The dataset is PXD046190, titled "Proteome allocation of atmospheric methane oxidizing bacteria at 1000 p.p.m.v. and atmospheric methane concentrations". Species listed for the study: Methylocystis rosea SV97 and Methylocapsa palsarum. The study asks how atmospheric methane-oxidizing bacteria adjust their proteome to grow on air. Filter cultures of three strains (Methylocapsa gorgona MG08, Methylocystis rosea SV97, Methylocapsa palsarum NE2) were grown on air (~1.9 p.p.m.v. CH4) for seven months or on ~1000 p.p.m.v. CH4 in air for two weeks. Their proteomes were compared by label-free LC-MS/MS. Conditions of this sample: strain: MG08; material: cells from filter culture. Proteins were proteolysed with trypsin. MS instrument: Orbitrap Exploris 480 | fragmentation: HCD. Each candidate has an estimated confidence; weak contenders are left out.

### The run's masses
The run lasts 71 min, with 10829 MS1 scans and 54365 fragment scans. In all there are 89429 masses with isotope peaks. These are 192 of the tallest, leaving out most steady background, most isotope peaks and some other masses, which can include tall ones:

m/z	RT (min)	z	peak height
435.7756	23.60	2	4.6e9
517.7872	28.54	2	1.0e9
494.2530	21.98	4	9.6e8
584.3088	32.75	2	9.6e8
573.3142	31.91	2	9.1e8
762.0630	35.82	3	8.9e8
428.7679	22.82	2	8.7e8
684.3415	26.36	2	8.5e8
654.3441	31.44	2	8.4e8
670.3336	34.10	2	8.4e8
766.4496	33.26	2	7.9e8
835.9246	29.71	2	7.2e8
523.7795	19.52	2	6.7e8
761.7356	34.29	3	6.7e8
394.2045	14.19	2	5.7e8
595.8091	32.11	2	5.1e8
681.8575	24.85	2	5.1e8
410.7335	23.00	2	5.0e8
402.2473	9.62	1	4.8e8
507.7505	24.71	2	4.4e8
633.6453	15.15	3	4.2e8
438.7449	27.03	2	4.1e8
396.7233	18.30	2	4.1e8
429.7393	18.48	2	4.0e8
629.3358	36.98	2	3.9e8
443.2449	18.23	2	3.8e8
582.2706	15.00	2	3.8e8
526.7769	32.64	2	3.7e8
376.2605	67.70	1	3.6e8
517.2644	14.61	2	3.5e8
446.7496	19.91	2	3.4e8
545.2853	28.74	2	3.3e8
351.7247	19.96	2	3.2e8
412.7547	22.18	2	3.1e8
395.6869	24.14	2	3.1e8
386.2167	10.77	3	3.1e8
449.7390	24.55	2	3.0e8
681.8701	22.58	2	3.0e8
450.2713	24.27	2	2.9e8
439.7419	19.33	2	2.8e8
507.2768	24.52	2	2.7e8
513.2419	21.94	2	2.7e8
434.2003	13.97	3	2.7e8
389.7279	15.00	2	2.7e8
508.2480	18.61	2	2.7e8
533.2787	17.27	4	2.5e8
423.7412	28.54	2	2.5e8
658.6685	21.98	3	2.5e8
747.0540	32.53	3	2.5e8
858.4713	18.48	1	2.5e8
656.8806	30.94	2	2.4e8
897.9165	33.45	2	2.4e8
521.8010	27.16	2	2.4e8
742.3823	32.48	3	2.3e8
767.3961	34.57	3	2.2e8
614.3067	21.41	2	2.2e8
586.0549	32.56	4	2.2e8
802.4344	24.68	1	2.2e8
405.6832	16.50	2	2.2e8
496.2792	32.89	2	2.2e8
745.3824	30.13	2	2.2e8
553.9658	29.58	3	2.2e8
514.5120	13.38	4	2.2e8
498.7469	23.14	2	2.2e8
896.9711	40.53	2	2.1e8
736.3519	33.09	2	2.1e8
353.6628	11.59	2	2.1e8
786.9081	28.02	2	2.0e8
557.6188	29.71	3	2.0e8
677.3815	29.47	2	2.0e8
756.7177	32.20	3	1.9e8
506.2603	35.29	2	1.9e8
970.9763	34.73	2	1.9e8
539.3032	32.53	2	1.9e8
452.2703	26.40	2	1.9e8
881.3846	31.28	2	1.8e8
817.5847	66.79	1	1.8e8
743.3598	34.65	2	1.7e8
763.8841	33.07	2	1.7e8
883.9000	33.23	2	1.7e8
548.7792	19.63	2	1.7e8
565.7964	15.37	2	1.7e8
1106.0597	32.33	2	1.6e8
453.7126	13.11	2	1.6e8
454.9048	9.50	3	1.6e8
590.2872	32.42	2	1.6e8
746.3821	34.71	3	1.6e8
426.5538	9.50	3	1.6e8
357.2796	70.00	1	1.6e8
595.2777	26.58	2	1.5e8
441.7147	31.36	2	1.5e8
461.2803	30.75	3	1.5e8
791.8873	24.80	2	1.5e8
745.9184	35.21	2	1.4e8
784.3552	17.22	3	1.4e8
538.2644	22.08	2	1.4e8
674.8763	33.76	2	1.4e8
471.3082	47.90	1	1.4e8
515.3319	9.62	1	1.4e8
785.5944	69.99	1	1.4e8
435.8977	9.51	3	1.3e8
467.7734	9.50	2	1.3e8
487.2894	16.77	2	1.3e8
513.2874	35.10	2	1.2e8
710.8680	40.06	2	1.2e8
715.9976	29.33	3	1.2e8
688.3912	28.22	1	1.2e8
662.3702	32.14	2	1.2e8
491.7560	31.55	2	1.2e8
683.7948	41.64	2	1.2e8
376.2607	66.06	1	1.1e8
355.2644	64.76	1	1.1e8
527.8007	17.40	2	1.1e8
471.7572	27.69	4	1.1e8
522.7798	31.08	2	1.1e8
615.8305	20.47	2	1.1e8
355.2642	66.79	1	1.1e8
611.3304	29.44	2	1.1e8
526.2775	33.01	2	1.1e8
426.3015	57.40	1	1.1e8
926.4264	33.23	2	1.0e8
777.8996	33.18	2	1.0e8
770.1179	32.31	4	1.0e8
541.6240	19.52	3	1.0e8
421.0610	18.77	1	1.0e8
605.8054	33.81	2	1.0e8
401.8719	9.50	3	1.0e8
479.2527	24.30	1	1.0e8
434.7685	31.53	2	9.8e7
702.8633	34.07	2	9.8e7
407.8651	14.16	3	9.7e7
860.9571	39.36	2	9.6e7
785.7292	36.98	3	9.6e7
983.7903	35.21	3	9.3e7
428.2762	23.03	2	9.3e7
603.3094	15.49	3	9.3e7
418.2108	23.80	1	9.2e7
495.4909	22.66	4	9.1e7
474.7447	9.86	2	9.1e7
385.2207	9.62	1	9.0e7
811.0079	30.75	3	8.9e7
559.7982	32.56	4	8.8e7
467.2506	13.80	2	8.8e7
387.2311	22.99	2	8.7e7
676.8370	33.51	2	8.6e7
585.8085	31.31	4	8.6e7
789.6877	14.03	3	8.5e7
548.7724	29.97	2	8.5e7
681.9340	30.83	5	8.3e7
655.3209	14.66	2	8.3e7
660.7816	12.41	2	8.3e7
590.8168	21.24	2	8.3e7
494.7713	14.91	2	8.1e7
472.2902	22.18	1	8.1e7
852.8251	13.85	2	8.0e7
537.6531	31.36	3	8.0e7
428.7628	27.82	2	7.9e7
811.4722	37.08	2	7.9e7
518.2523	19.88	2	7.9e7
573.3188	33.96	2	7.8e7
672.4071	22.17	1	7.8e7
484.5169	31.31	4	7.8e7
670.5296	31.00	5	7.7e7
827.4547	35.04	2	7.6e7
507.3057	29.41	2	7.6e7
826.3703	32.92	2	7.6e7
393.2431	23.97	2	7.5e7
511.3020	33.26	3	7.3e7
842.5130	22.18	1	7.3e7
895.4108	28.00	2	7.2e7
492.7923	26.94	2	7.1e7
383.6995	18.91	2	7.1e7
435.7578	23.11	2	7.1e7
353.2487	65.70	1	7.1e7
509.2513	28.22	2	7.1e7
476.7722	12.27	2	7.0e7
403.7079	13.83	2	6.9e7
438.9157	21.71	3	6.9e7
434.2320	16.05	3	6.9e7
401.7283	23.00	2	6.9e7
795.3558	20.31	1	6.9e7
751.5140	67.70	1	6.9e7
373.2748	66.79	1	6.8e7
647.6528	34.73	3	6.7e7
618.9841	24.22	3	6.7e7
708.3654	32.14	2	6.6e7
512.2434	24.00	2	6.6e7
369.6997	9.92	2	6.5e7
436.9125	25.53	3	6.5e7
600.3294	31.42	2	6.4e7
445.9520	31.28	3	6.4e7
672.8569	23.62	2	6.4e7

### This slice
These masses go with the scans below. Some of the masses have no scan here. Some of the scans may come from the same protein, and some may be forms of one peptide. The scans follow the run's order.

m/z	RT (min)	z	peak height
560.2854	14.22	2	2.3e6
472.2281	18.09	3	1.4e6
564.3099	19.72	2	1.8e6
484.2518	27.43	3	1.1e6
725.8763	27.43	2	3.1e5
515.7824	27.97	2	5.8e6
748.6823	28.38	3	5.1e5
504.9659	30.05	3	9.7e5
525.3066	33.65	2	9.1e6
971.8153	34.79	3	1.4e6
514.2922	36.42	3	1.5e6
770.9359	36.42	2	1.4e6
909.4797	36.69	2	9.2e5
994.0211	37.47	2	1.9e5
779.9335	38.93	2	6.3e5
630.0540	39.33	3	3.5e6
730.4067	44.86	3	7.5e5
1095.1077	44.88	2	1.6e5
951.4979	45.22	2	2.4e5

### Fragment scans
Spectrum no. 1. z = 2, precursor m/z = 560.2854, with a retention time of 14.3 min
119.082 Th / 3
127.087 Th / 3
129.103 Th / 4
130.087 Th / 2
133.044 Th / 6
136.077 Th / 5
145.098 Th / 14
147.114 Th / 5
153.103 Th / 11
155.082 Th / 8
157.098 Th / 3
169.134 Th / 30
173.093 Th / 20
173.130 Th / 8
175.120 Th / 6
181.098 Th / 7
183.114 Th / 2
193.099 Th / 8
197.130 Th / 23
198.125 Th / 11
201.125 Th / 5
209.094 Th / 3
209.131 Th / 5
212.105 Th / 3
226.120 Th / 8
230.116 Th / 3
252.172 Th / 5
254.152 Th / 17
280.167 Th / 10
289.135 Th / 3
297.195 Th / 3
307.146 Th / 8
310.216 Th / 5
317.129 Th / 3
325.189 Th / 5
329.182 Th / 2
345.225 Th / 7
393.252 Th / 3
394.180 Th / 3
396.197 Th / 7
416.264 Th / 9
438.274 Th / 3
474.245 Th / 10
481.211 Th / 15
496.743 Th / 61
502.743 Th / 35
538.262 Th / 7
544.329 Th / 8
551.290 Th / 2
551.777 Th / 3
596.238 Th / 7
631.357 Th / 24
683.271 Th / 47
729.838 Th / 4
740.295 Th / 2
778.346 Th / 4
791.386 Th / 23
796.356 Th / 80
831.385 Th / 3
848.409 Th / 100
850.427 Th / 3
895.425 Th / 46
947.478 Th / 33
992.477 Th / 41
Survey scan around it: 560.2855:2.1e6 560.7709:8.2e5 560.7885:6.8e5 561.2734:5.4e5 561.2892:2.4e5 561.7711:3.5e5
Fragment ions: Imm-C(cam) 133.044 | a(2) 145.098 | b(2)-H2O 155.082 | b(2) 173.093 | y(1) 175.120 | b(3)-H2O 254.152 | internal VGC(cam) 317.129 | b(4) 329.182 | y(3) 345.225 | y(7)++ 396.197 | y(4) 416.264 | y(9)++ 474.245 | y(5) 544.329 | precursor-NH3++ 551.777 | y(6) 631.357 | y(7) 791.386 | y(8)-NH3 831.385 | y(8) 848.409 | y(9) 947.478
Possible identities:
  ATVGC(cam)SQAGLR, 0.99

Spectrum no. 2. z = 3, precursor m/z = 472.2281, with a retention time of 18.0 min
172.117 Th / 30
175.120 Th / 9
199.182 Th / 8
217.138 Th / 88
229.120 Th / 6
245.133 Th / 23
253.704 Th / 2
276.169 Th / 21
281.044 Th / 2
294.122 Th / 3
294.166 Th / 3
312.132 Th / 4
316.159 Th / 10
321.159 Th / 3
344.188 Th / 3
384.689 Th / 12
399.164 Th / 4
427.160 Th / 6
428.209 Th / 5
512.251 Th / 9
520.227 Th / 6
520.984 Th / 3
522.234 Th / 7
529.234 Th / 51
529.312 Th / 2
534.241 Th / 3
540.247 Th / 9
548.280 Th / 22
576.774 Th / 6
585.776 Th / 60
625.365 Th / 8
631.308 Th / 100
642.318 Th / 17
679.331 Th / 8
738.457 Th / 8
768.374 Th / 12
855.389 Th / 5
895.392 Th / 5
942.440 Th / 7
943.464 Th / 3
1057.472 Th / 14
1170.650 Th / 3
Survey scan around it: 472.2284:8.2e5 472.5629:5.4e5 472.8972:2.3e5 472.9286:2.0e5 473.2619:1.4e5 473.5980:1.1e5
Fragment ions: y(1) 175.120 | a(2) 217.138 | internal ID 229.120 | b(2) 245.133 | y(2) 276.169 | internal ASH(ox)-H2O 294.122 | internal ASH(ox) 312.132 | y(5)++ 316.159 | internal DASH(ox) 427.160 | y(9)-H2O++ 520.227 | y(9)++ 529.234 | y(10)-H2O++ 576.774 | y(10)++ 585.776 | b(6) 631.308 | y(11)++ 642.318 | y(8) 942.440 | y(9) 1057.472
Possible identities:
  MLIDASH(ox)PEETR, 0.99

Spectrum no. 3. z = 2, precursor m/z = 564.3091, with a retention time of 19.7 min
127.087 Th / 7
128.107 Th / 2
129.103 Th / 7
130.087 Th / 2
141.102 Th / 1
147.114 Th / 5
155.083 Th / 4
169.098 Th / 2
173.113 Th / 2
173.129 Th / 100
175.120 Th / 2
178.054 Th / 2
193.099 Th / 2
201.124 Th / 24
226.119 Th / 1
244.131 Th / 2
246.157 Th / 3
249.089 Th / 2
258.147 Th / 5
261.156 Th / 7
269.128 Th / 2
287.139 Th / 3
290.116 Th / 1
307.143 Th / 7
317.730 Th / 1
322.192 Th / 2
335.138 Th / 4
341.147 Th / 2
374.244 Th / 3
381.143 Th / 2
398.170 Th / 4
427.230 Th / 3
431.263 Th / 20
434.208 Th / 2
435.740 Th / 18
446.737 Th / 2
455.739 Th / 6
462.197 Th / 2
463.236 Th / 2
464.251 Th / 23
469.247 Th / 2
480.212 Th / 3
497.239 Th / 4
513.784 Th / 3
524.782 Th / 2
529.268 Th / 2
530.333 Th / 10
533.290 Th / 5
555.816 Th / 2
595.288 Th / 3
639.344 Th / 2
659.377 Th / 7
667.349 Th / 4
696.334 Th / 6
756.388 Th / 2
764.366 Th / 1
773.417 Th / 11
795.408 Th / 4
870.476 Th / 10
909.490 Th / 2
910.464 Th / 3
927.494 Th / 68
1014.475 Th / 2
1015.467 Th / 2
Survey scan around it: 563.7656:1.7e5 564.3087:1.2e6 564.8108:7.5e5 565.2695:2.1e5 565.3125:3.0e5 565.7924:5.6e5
Fragment ions: internal GP-CO 127.087 | y(1)-H2O 129.103 | y(1)-NH3 130.087 | y(1) 147.114 | internal GP 155.083 | a(2) 173.129 | b(2) 201.124 | y(2)-NH3 244.131 | b(3) 258.147 | y(2) 261.156 | internal GPN 269.128 | internal PNE 341.147 | y(3) 374.244 | internal GPNE 398.170 | y(8)-NH3++ 427.230 | y(4) 431.263 | y(8)++ 435.740 | y(9)-NH3++ 455.739 | y(9)++ 464.251 | b(5) 469.247 | internal PNEVG 497.239 | y(10)++ 513.784 | y(5) 530.333 | y(6) 659.377 | y(7)-NH3 756.388 | y(7) 773.417 | y(8) 870.476 | y(9)-H2O 909.490 | y(9)-NH3 910.464 | y(9) 927.494
Possible identities:
  TVGPNEVGLNK, 0.99

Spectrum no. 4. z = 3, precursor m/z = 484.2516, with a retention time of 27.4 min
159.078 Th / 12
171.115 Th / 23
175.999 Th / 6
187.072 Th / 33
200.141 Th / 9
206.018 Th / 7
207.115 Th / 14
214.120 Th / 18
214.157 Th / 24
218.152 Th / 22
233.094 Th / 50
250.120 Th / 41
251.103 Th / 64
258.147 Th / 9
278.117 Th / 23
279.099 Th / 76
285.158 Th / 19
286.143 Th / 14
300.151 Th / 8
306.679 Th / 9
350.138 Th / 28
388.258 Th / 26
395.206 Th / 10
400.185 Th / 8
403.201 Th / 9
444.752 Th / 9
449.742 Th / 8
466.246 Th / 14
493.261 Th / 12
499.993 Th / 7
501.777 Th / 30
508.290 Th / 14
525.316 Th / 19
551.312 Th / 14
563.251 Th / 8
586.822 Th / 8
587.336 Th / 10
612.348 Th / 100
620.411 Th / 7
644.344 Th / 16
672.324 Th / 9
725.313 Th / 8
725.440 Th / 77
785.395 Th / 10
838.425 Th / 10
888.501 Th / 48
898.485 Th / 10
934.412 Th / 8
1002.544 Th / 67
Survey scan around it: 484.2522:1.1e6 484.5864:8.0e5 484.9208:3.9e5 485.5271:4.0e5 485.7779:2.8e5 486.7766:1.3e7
Fragment ions: internal DA-CO 159.078 | internal AV 171.115 | internal DA 187.072 | y(2)-H2O 200.141 | internal VN 214.120 | y(2) 218.152 | internal NY-CO 250.120 | a(2) 251.103 | internal NY 278.117 | b(2) 279.099 | internal AVN 285.158 | internal DAV 286.143 | y(6)++ 306.679 | b(3) 350.138 | y(4) 388.258 | internal ISHG 395.206 | internal DAVN 400.185 | y(8)++ 444.752 | y(9)-NH3++ 493.261 | y(9)++ 501.777 | y(5)-NH3 508.290 | y(5) 525.316 | y(10)++ 551.312 | b(5) 563.251 | y(11)++ 586.822 | y(6) 612.348 | y(12)++ 644.344 | y(7) 725.440 | y(8) 888.501 | y(9) 1002.544
Possible identities:
  YDAVNYISHGIAK, 0.99

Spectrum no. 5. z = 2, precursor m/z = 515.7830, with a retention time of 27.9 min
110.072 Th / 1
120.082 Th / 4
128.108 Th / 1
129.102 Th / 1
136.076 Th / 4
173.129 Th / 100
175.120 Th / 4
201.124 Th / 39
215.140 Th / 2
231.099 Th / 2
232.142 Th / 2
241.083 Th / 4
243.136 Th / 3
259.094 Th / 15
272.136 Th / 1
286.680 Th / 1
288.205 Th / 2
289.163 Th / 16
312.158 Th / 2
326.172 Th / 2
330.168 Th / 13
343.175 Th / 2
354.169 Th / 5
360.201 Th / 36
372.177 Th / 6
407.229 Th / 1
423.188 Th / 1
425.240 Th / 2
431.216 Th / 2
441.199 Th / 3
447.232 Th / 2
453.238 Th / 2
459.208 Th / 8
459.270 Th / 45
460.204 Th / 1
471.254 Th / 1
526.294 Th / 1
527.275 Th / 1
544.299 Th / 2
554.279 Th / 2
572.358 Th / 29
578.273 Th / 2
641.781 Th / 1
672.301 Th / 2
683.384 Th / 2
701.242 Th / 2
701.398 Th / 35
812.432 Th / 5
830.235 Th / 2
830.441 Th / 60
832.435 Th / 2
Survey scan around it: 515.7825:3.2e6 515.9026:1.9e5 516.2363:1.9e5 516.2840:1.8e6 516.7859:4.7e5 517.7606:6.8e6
Fragment ions: a(2) 173.129 | y(1) 175.120 | b(2) 201.124 | internal LE-CO 215.140 | internal EE-CO 231.099 | y(2) 232.142 | internal EE-H2O 241.083 | internal LE 243.136 | internal EE 259.094 | y(3)-NH3 272.136 | y(6)++ 286.680 | y(3) 289.163 | b(3)-H2O 312.158 | b(3) 330.168 | y(4)-NH3 343.175 | internal LEE-H2O 354.169 | y(4) 360.201 | internal LEE 372.177 | a(4) 431.216 | b(4)-H2O 441.199 | b(4) 459.208 | y(6) 572.358 | y(7)-H2O 683.384 | y(7) 701.398 | y(8)-H2O 812.432 | y(8) 830.441
Possible identities:
  SLEEVIAGGR, 0.70
  SLEEIVAGGR, 0.25
These differ by one swap of neighbours.

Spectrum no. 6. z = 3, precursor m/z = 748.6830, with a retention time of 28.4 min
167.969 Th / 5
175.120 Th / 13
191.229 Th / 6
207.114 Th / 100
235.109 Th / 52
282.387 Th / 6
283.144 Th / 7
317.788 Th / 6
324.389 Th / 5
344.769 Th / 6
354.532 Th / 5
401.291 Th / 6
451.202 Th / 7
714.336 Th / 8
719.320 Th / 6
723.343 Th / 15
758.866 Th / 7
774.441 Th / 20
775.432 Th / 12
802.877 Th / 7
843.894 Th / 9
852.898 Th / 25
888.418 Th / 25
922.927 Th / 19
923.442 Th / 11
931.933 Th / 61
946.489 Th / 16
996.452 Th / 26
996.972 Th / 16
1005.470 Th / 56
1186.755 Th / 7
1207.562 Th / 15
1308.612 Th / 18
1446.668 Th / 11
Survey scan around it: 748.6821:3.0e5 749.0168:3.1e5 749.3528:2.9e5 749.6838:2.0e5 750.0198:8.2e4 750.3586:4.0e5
Fragment ions: y(1) 175.120 | a(2) 207.114 | b(2) 235.109 | y(3) 401.291 | b(4)-H2O 451.202 | y(13)-H2O++ 714.336 | y(13)++ 723.343 | y(14)++ 758.866 | y(7) 774.441 | y(16)-H2O++ 843.894 | y(16)++ 852.898 | y(17)++ 888.418 | y(18)-H2O++ 922.927 | y(18)++ 931.933 | y(9) 946.489 | y(19)++ 1005.470 | y(11) 1207.562 | y(12) 1308.612
Possible identities:
  AYFSATSAHTC(cam)TGDGNAMLLR, 0.99

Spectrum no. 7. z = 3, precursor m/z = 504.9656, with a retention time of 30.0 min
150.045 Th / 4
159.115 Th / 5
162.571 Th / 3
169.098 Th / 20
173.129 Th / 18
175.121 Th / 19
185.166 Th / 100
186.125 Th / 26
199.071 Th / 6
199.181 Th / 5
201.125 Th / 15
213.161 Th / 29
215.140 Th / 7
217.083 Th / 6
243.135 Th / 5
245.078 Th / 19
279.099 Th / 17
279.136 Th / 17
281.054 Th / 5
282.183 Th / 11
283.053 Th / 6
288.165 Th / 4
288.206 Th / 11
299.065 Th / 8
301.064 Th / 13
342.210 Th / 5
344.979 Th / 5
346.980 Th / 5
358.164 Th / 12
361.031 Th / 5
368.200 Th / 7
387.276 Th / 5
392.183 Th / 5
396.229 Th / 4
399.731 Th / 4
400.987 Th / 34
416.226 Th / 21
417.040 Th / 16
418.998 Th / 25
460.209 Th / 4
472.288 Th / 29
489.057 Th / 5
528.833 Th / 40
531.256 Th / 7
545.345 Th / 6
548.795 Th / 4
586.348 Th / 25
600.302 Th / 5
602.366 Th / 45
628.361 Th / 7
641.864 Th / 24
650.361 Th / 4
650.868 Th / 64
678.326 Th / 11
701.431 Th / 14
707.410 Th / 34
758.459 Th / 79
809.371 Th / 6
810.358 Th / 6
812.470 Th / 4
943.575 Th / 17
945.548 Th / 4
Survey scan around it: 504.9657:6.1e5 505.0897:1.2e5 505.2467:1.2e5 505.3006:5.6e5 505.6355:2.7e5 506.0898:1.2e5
Fragment ions: internal TV-CO 173.129 | y(1) 175.121 | a(2) 185.166 | internal TV 201.125 | b(2) 213.161 | internal LE-CO 215.140 | internal ED-CO 217.083 | internal LE 243.135 | internal ED 245.078 | y(2) 288.206 | internal LED 358.164 | y(3) 387.276 | y(9)++ 472.288 | y(10)++ 528.833 | y(5) 545.345 | y(11)++ 586.348 | y(6) 602.366 | y(12)-H2O++ 641.864 | y(12)++ 650.868 | y(7) 701.431 | y(13)++ 707.410 | y(8) 758.459 | y(9) 943.575
Possible identities:
  VLEDLK(cam)GVGGTVLR, 0.90

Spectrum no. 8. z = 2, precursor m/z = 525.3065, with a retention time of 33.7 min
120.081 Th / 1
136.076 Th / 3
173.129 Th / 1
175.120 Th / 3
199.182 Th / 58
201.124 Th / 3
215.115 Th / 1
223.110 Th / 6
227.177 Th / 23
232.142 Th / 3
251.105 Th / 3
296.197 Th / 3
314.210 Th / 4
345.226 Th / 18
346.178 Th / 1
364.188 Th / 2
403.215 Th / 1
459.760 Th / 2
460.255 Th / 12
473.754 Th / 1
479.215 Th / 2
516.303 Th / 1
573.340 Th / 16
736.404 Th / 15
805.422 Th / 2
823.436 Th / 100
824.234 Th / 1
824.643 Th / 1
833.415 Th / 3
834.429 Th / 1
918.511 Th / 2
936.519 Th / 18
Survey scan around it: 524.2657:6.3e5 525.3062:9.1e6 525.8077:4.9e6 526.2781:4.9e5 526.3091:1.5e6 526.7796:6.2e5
Fragment ions: Imm-Y 136.076 | internal LS-CO 173.129 | y(1) 175.120 | a(2) 199.182 | internal LS 201.124 | y(2)-NH3 215.115 | internal SY-CO 223.110 | b(2) 227.177 | y(2) 232.142 | internal SY 251.105 | b(3)-H2O 296.197 | b(3) 314.210 | y(3) 345.226 | internal LSY-H2O 346.178 | internal LSY 364.188 | y(7)-H2O++ 403.215 | y(8)-H2O++ 459.760 | y(4) 460.255 | internal SYLD 479.215 | precursor-H2O++ 516.303 | y(5) 573.340 | y(6) 736.404 | y(7)-H2O 805.422 | y(7) 823.436 | y(8)-H2O 918.511 | y(8) 936.519
Possible identities:
  ILSYLDIGR, 0.99

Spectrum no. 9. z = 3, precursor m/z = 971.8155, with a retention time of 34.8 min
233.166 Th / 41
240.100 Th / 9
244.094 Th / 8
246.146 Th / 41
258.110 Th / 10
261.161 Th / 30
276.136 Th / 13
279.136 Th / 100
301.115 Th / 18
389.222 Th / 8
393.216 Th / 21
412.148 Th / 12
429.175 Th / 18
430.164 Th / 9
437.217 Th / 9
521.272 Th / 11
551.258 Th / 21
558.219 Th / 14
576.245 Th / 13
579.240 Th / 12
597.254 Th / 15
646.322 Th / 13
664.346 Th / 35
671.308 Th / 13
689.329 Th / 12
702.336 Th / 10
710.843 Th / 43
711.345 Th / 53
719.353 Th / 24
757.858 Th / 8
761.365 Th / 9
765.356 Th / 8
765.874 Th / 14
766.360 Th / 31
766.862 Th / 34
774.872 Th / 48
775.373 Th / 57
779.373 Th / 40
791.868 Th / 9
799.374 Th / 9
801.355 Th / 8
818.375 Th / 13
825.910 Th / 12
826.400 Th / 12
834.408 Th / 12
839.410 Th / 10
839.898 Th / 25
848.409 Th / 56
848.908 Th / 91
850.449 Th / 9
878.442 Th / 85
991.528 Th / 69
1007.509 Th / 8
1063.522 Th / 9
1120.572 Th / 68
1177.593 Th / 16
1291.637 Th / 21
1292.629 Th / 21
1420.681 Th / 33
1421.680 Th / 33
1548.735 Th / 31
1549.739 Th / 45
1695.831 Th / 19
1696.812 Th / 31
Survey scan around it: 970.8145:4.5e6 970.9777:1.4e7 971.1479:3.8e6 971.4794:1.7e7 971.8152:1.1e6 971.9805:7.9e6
Fragment ions: no assignments
Possible identities: no confident match

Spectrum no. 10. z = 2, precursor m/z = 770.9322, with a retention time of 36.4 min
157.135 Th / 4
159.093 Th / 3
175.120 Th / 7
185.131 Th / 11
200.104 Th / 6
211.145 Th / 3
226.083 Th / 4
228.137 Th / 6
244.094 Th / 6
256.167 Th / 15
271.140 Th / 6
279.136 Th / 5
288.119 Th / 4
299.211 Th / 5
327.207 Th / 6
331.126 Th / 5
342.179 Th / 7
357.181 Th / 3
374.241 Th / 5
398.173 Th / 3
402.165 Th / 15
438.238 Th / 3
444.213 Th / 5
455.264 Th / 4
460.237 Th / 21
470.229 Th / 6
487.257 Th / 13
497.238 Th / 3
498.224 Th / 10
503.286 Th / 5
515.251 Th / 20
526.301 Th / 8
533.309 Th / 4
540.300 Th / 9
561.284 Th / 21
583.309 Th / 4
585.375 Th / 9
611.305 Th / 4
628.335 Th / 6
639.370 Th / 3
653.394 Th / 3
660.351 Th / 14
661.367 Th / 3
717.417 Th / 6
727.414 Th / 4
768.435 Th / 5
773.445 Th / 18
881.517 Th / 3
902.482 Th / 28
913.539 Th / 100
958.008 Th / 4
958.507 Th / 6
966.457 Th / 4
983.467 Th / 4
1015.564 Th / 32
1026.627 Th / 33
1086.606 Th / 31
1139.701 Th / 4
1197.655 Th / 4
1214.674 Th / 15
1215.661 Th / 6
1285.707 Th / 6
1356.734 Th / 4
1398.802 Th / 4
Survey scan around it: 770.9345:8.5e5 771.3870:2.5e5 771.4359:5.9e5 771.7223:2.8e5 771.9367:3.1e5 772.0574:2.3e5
Fragment ions: internal LGG 228.137 | b(3) 288.119 | internal SEN 331.126 | internal ENI 357.181 | y(4) 374.241 | b(4) 402.165 | internal SENI 444.213 | a(5) 487.257 | b(5)-H2O 497.238 | b(5)-NH3 498.224 | y(5) 503.286 | b(5) 515.251 | b(6)-NH3 611.305 | b(6) 628.335 | internal PVTLEL 653.394 | y(7) 717.417 | y(9) 913.539 | y(10) 1026.627 | y(11) 1139.701
Possible identities:
  ASENIIPVTLELGGK, 0.90

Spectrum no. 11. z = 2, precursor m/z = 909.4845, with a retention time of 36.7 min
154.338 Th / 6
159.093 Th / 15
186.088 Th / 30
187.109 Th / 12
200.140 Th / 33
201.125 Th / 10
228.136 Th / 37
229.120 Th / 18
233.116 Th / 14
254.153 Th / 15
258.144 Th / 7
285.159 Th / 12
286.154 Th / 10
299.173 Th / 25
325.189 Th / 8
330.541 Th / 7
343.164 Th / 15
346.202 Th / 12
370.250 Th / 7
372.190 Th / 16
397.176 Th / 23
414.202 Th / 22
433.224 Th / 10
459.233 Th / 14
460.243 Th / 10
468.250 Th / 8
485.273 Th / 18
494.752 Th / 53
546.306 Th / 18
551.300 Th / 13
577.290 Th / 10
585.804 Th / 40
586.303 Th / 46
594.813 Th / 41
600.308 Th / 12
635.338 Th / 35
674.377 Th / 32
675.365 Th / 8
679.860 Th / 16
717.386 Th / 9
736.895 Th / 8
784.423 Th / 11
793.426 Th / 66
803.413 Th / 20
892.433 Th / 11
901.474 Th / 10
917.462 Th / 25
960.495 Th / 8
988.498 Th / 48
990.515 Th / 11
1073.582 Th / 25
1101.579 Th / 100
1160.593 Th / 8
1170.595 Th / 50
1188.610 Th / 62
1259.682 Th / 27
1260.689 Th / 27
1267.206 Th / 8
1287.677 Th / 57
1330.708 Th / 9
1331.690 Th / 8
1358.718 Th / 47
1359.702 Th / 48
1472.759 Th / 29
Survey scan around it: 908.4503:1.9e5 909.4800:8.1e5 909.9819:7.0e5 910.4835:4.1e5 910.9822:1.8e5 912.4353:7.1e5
Fragment ions: internal NA 186.088 | internal SV 187.109 | internal NL-CO 200.140 | internal LS 201.125 | internal NL 228.136 | internal LD 229.120 | y(2) 233.116 | internal VAN 285.159 | b(2) 286.154 | internal NAL 299.173 | internal NLD 343.164 | y(3) 346.202 | internal SVAN 372.190 | internal ANLD 414.202 | b(3) 433.224 | y(4) 460.243 | b(8)++ 494.752 | b(4) 546.306 | b(9)++ 551.300 | b(10)-H2O++ 585.804 | b(10)-NH3++ 586.303 | b(10)++ 594.813 | b(11)-H2O++ 635.338 | b(5) 674.377 | b(12)++ 679.860 | y(7) 717.386 | b(13)++ 736.895 | b(14)-H2O++ 784.423 | b(14)++ 793.426 | b(6) 803.413 | b(7) 917.462 | a(8) 960.495 | b(8) 988.498 | a(9) 1073.582 | b(9) 1101.579 | b(10)-H2O 1170.595 | b(10) 1188.610 | a(11) 1259.682 | a(11) M+1 1260.689 | b(11) 1287.677 | b(12) 1358.718 | b(13) 1472.759
Possible identities:
  REFIQENALSVANLDV, 0.90

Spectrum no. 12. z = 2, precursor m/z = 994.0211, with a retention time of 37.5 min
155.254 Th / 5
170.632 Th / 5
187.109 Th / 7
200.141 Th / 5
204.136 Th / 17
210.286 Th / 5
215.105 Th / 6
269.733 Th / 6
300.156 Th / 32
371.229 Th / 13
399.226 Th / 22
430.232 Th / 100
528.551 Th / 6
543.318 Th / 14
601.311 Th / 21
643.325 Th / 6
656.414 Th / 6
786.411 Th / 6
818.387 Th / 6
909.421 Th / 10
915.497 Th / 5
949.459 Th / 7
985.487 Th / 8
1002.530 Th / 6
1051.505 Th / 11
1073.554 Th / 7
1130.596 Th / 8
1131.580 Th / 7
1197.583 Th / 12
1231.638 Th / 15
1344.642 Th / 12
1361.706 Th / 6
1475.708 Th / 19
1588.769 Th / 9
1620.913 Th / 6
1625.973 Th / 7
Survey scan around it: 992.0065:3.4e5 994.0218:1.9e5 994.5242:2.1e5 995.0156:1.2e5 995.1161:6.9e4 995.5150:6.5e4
Fragment ions: y(2)-NH3 187.109 | y(2) 204.136 | internal DV 215.105 | b(3) 300.156 | a(4) 371.229 | b(4) 399.226 | y(4) 430.232 | y(5) 543.318 | y(8) 915.497 | b(10) 985.487 | y(9) 1002.530 | y(10) 1073.554 | y(11) 1130.596 | y(12) 1231.638 | y(14) 1475.708
Possible identities:
  AIDVIDETGASQMLLPEGK, 0.90

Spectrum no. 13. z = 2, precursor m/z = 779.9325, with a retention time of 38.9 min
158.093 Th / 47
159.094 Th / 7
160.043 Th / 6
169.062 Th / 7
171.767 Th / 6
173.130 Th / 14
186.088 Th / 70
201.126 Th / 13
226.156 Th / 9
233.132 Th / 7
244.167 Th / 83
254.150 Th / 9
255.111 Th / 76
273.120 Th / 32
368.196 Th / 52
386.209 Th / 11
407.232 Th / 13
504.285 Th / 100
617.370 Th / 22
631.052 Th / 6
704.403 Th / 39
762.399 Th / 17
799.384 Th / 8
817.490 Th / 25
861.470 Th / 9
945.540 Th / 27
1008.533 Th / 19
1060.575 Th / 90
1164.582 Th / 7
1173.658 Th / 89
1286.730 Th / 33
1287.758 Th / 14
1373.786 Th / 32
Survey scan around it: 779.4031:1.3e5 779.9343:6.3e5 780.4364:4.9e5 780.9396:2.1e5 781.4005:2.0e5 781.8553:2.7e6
Fragment ions: a(2) 158.093 | b(2)-NH3 169.062 | internal SL-CO 173.130 | b(2) 186.088 | internal SL 201.126 | y(2)-H2O 226.156 | y(2) 244.167 | b(3)-H2O 255.111 | b(3) 273.120 | b(4)-H2O 368.196 | b(4) 386.209 | y(3) 407.232 | y(4) 504.285 | y(5) 617.370 | y(6) 704.403 | y(7) 817.490 | y(8) 945.540 | y(9) 1060.575 | y(10) 1173.658 | y(11) 1286.730 | y(12) 1373.786
Possible identities:
  NASLLDQLSLPYPK, 0.99

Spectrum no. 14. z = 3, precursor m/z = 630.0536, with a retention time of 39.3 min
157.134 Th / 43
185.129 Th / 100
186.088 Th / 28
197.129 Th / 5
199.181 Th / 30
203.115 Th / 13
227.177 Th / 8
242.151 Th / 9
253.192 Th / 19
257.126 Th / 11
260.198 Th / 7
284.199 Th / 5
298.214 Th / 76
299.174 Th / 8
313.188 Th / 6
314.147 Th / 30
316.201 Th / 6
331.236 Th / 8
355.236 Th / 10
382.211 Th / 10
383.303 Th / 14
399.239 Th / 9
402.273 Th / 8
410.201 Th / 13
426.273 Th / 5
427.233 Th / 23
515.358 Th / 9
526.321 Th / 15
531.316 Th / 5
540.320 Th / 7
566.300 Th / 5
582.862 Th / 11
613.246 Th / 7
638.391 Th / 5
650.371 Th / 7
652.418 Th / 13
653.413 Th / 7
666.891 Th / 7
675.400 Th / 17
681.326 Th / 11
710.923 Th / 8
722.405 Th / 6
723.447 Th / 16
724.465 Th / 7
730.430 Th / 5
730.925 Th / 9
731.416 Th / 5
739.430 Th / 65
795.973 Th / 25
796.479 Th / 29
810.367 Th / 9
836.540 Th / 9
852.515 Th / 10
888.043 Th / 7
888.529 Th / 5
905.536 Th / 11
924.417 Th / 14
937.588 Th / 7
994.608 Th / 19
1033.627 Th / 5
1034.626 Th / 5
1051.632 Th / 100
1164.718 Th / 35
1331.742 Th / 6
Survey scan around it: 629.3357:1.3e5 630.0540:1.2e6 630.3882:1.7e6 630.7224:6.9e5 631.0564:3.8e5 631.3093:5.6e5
Fragment ions: a(2) 157.134 | b(2) 185.129 | internal GQ 186.088 | internal LI-CO 199.181 | internal LI 227.177 | internal QI 242.151 | internal AGQ 257.126 | y(2) 260.198 | internal LIG 284.199 | b(3) 298.214 | internal GQI 299.174 | internal GAGQ 314.147 | y(3) 331.236 | internal ALIG 355.236 | y(4) 402.273 | y(5) 515.358 | y(11)++ 526.321 | y(12)++ 582.862 | y(6) 652.418 | y(14)-NH3++ 666.891 | y(14)++ 675.400 | y(15)++ 710.923 | y(16)-H2O++ 730.430 | y(16)-NH3++ 730.925 | y(16)++ 739.430 | y(17)++ 795.973 | y(17)++ M+1 796.479 | y(8) 836.540 | y(18)++ 852.515 | y(19)++ 888.043 | y(9) 937.588 | y(10) 994.608 | y(11)-H2O 1033.627 | y(11)-H2O M+1 1034.626 | y(11) 1051.632 | y(12) 1164.718
Possible identities:
  IALIGAGQIGGTLAHLAALK, 0.99

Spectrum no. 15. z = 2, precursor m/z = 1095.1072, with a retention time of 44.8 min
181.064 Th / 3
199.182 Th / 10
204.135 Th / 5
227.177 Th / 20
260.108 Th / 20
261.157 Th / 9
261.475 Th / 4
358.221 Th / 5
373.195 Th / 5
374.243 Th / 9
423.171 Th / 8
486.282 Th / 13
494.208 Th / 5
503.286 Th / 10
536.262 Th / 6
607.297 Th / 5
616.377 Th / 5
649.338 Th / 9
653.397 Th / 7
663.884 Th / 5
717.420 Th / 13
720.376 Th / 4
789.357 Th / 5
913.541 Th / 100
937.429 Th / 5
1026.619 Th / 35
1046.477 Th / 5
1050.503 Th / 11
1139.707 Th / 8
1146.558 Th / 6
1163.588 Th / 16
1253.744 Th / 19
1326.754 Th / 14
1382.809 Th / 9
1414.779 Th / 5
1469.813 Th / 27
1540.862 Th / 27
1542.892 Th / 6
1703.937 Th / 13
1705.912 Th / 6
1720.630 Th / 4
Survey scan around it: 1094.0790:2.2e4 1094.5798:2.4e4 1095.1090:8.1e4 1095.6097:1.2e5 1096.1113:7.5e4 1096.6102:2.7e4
Compared with scan 10, the neutral mass is about 648.35 Da heavier. The peaks in common include that scan's y(4), y(5), y(7), y(9), y(10) and y(11). Moved by the same mass: scan 10's b(4) to 1050.503 (b(9) here), b(5) to 1163.588 (b(10) here).
Fragment ions: a(2) 199.182 | y(2) 204.135 | b(2) 227.177 | internal MQ 260.108 | y(3) 261.157 | b(3) 358.221 | internal IMQ 373.195 | y(4) 374.243 | internal MQY 423.171 | b(4) 486.282 | internal MQYA 494.208 | y(5) 503.286 | y(6) 616.377 | b(5) 649.338 | y(7) 717.420 | b(6) 720.376 | y(9) 913.541 | y(10) 1026.619 | b(9) 1050.503 | y(11) 1139.707 | b(10)-NH3 1146.558 | b(10) 1163.588 | y(12) 1253.744 | y(13) 1382.809 | y(14) 1469.813 | y(15) 1540.862 | y(16) 1703.937
Possible identities:
  LIMQYASENIIPVTLELGGK, 0.99

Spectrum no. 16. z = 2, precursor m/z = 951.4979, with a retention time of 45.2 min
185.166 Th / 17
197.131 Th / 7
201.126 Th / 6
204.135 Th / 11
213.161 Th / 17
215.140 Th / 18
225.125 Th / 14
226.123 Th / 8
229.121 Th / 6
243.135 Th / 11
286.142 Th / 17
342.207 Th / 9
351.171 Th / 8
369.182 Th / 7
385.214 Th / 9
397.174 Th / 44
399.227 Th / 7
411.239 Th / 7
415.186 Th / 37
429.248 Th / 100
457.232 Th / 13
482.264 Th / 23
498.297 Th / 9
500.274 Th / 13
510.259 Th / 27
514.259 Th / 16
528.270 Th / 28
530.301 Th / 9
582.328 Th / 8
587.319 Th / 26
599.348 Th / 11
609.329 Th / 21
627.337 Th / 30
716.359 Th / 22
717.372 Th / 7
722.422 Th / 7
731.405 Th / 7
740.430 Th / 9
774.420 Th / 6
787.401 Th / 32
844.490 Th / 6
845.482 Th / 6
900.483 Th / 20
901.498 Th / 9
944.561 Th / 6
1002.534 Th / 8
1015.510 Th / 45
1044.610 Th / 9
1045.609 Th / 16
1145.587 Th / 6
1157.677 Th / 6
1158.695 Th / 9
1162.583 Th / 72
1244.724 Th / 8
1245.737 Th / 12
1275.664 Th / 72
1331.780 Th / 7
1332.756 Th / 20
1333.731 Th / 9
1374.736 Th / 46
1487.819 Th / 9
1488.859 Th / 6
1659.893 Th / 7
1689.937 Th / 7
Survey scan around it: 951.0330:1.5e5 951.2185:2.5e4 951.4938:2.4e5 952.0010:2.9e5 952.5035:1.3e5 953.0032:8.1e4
Fragment ions: internal IV-CO 185.166 | internal DI-CO 201.126 | y(2) 204.135 | internal IV 213.161 | a(2) 215.140 | b(2)-H2O 225.125 | internal DI 229.121 | b(2) 243.135 | internal LGD 286.142 | b(4)-H2O 397.174 | internal LGDI 399.227 | y(4)-H2O 411.239 | b(4) 415.186 | y(4) 429.248 | a(5) 500.274 | b(5)-H2O 510.259 | b(5) 528.270 | y(5) 530.301 | y(6) 587.319 | a(6) 599.348 | b(6)-H2O 609.329 | b(6) 627.337 | y(7) 716.359 | b(7) 740.430 | y(8) 787.401 | y(9) 900.483 | y(10) 1015.510 | y(11) 1162.583 | y(12) 1275.664 | y(13) 1374.736 | y(14) 1487.819
Possible identities:
  ELGDIVLFDIAEGTPQGK, 0.99

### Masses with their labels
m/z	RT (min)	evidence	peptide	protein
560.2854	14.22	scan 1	ATVGC(cam)SQAGLR	Succinate dehydrogenase flavoprotein subunit (A0A1I4C7C4)
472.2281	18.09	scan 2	MLIDASH(ox)PEETR	rne
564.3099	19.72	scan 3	TVGPNEVGLNK	Protein HflK (A0A1I3ZTG5)
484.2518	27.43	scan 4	YDAVNYISHGIAK	ATP-dependent Clp protease ATP-binding subunit ClpA (A0A1I3WQ74)
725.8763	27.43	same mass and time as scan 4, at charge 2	YDAVNYISHGIAK	ATP-dependent Clp protease ATP-binding subunit ClpA (A0A1I3WQ74)
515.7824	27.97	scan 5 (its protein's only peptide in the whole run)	SLEEVIAGGR (uncertain)	Glc operon protein GlcG (A0A1I3WD27), if the peptide is right (rests on one peptide)
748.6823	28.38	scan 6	AYFSATSAHTC(cam)TGDGNAMLLR	Succinate dehydrogenase flavoprotein subunit (A0A1I4C7C4)
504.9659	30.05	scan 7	VLEDLK(cam)GVGGTVLR	Uncharacterized membrane protein (A0A1I3VQ28)
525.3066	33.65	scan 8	ILSYLDIGR	Aldehyde dehydrogenase (A0A1I3W5U6)
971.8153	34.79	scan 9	unassigned	-
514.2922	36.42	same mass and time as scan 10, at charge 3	ASENIIPVTLELGGK	Aldehyde dehydrogenase (A0A1I3W5U6)
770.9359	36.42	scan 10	ASENIIPVTLELGGK	Aldehyde dehydrogenase (A0A1I3W5U6)
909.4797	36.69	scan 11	REFIQENALSVANLDV	gyrB
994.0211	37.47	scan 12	AIDVIDETGASQMLLPEGK	ATP-dependent Clp protease ATP-binding subunit ClpA (A0A1I3WQ74)
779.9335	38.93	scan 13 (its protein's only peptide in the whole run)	NASLLDQLSLPYPK	M15 family peptidase (A0A3G8M9P2) (rests on one peptide)
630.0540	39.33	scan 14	IALIGAGQIGGTLAHLAALK	mdh
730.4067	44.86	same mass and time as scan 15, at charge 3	LIMQYASENIIPVTLELGGK	Aldehyde dehydrogenase (A0A1I3W5U6)
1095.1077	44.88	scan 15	LIMQYASENIIPVTLELGGK	Aldehyde dehydrogenase (A0A1I3W5U6)
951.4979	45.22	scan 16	ELGDIVLFDIAEGTPQGK	mdh

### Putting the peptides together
- Scans 1 and 6: 2 peptides of Succinate dehydrogenase flavoprotein subunit (SAMN05444581_11848, A0A1I4C7C4). These scans cover residues 41-51 and 227-247 of its 612 residues.
- Scans 4 and 12: 2 peptides of ATP-dependent Clp protease ATP-binding subunit ClpA (SAMN05444581_10234, A0A1I3WQ74). These scans cover residues 133-145 and 413-431 of its 827 residues.
- Scans 8, 10 and 15: 3 peptides of Aldehyde dehydrogenase (SAMN05444581_101373, A0A1I3W5U6). These scans cover residues 247-266 and 352-360 of its 506 residues.
- Scans 14 and 16: 2 peptides of Malate dehydrogenase (mdh, A0A1I4A2E7). These scans cover residues 6-43 of its 321 residues.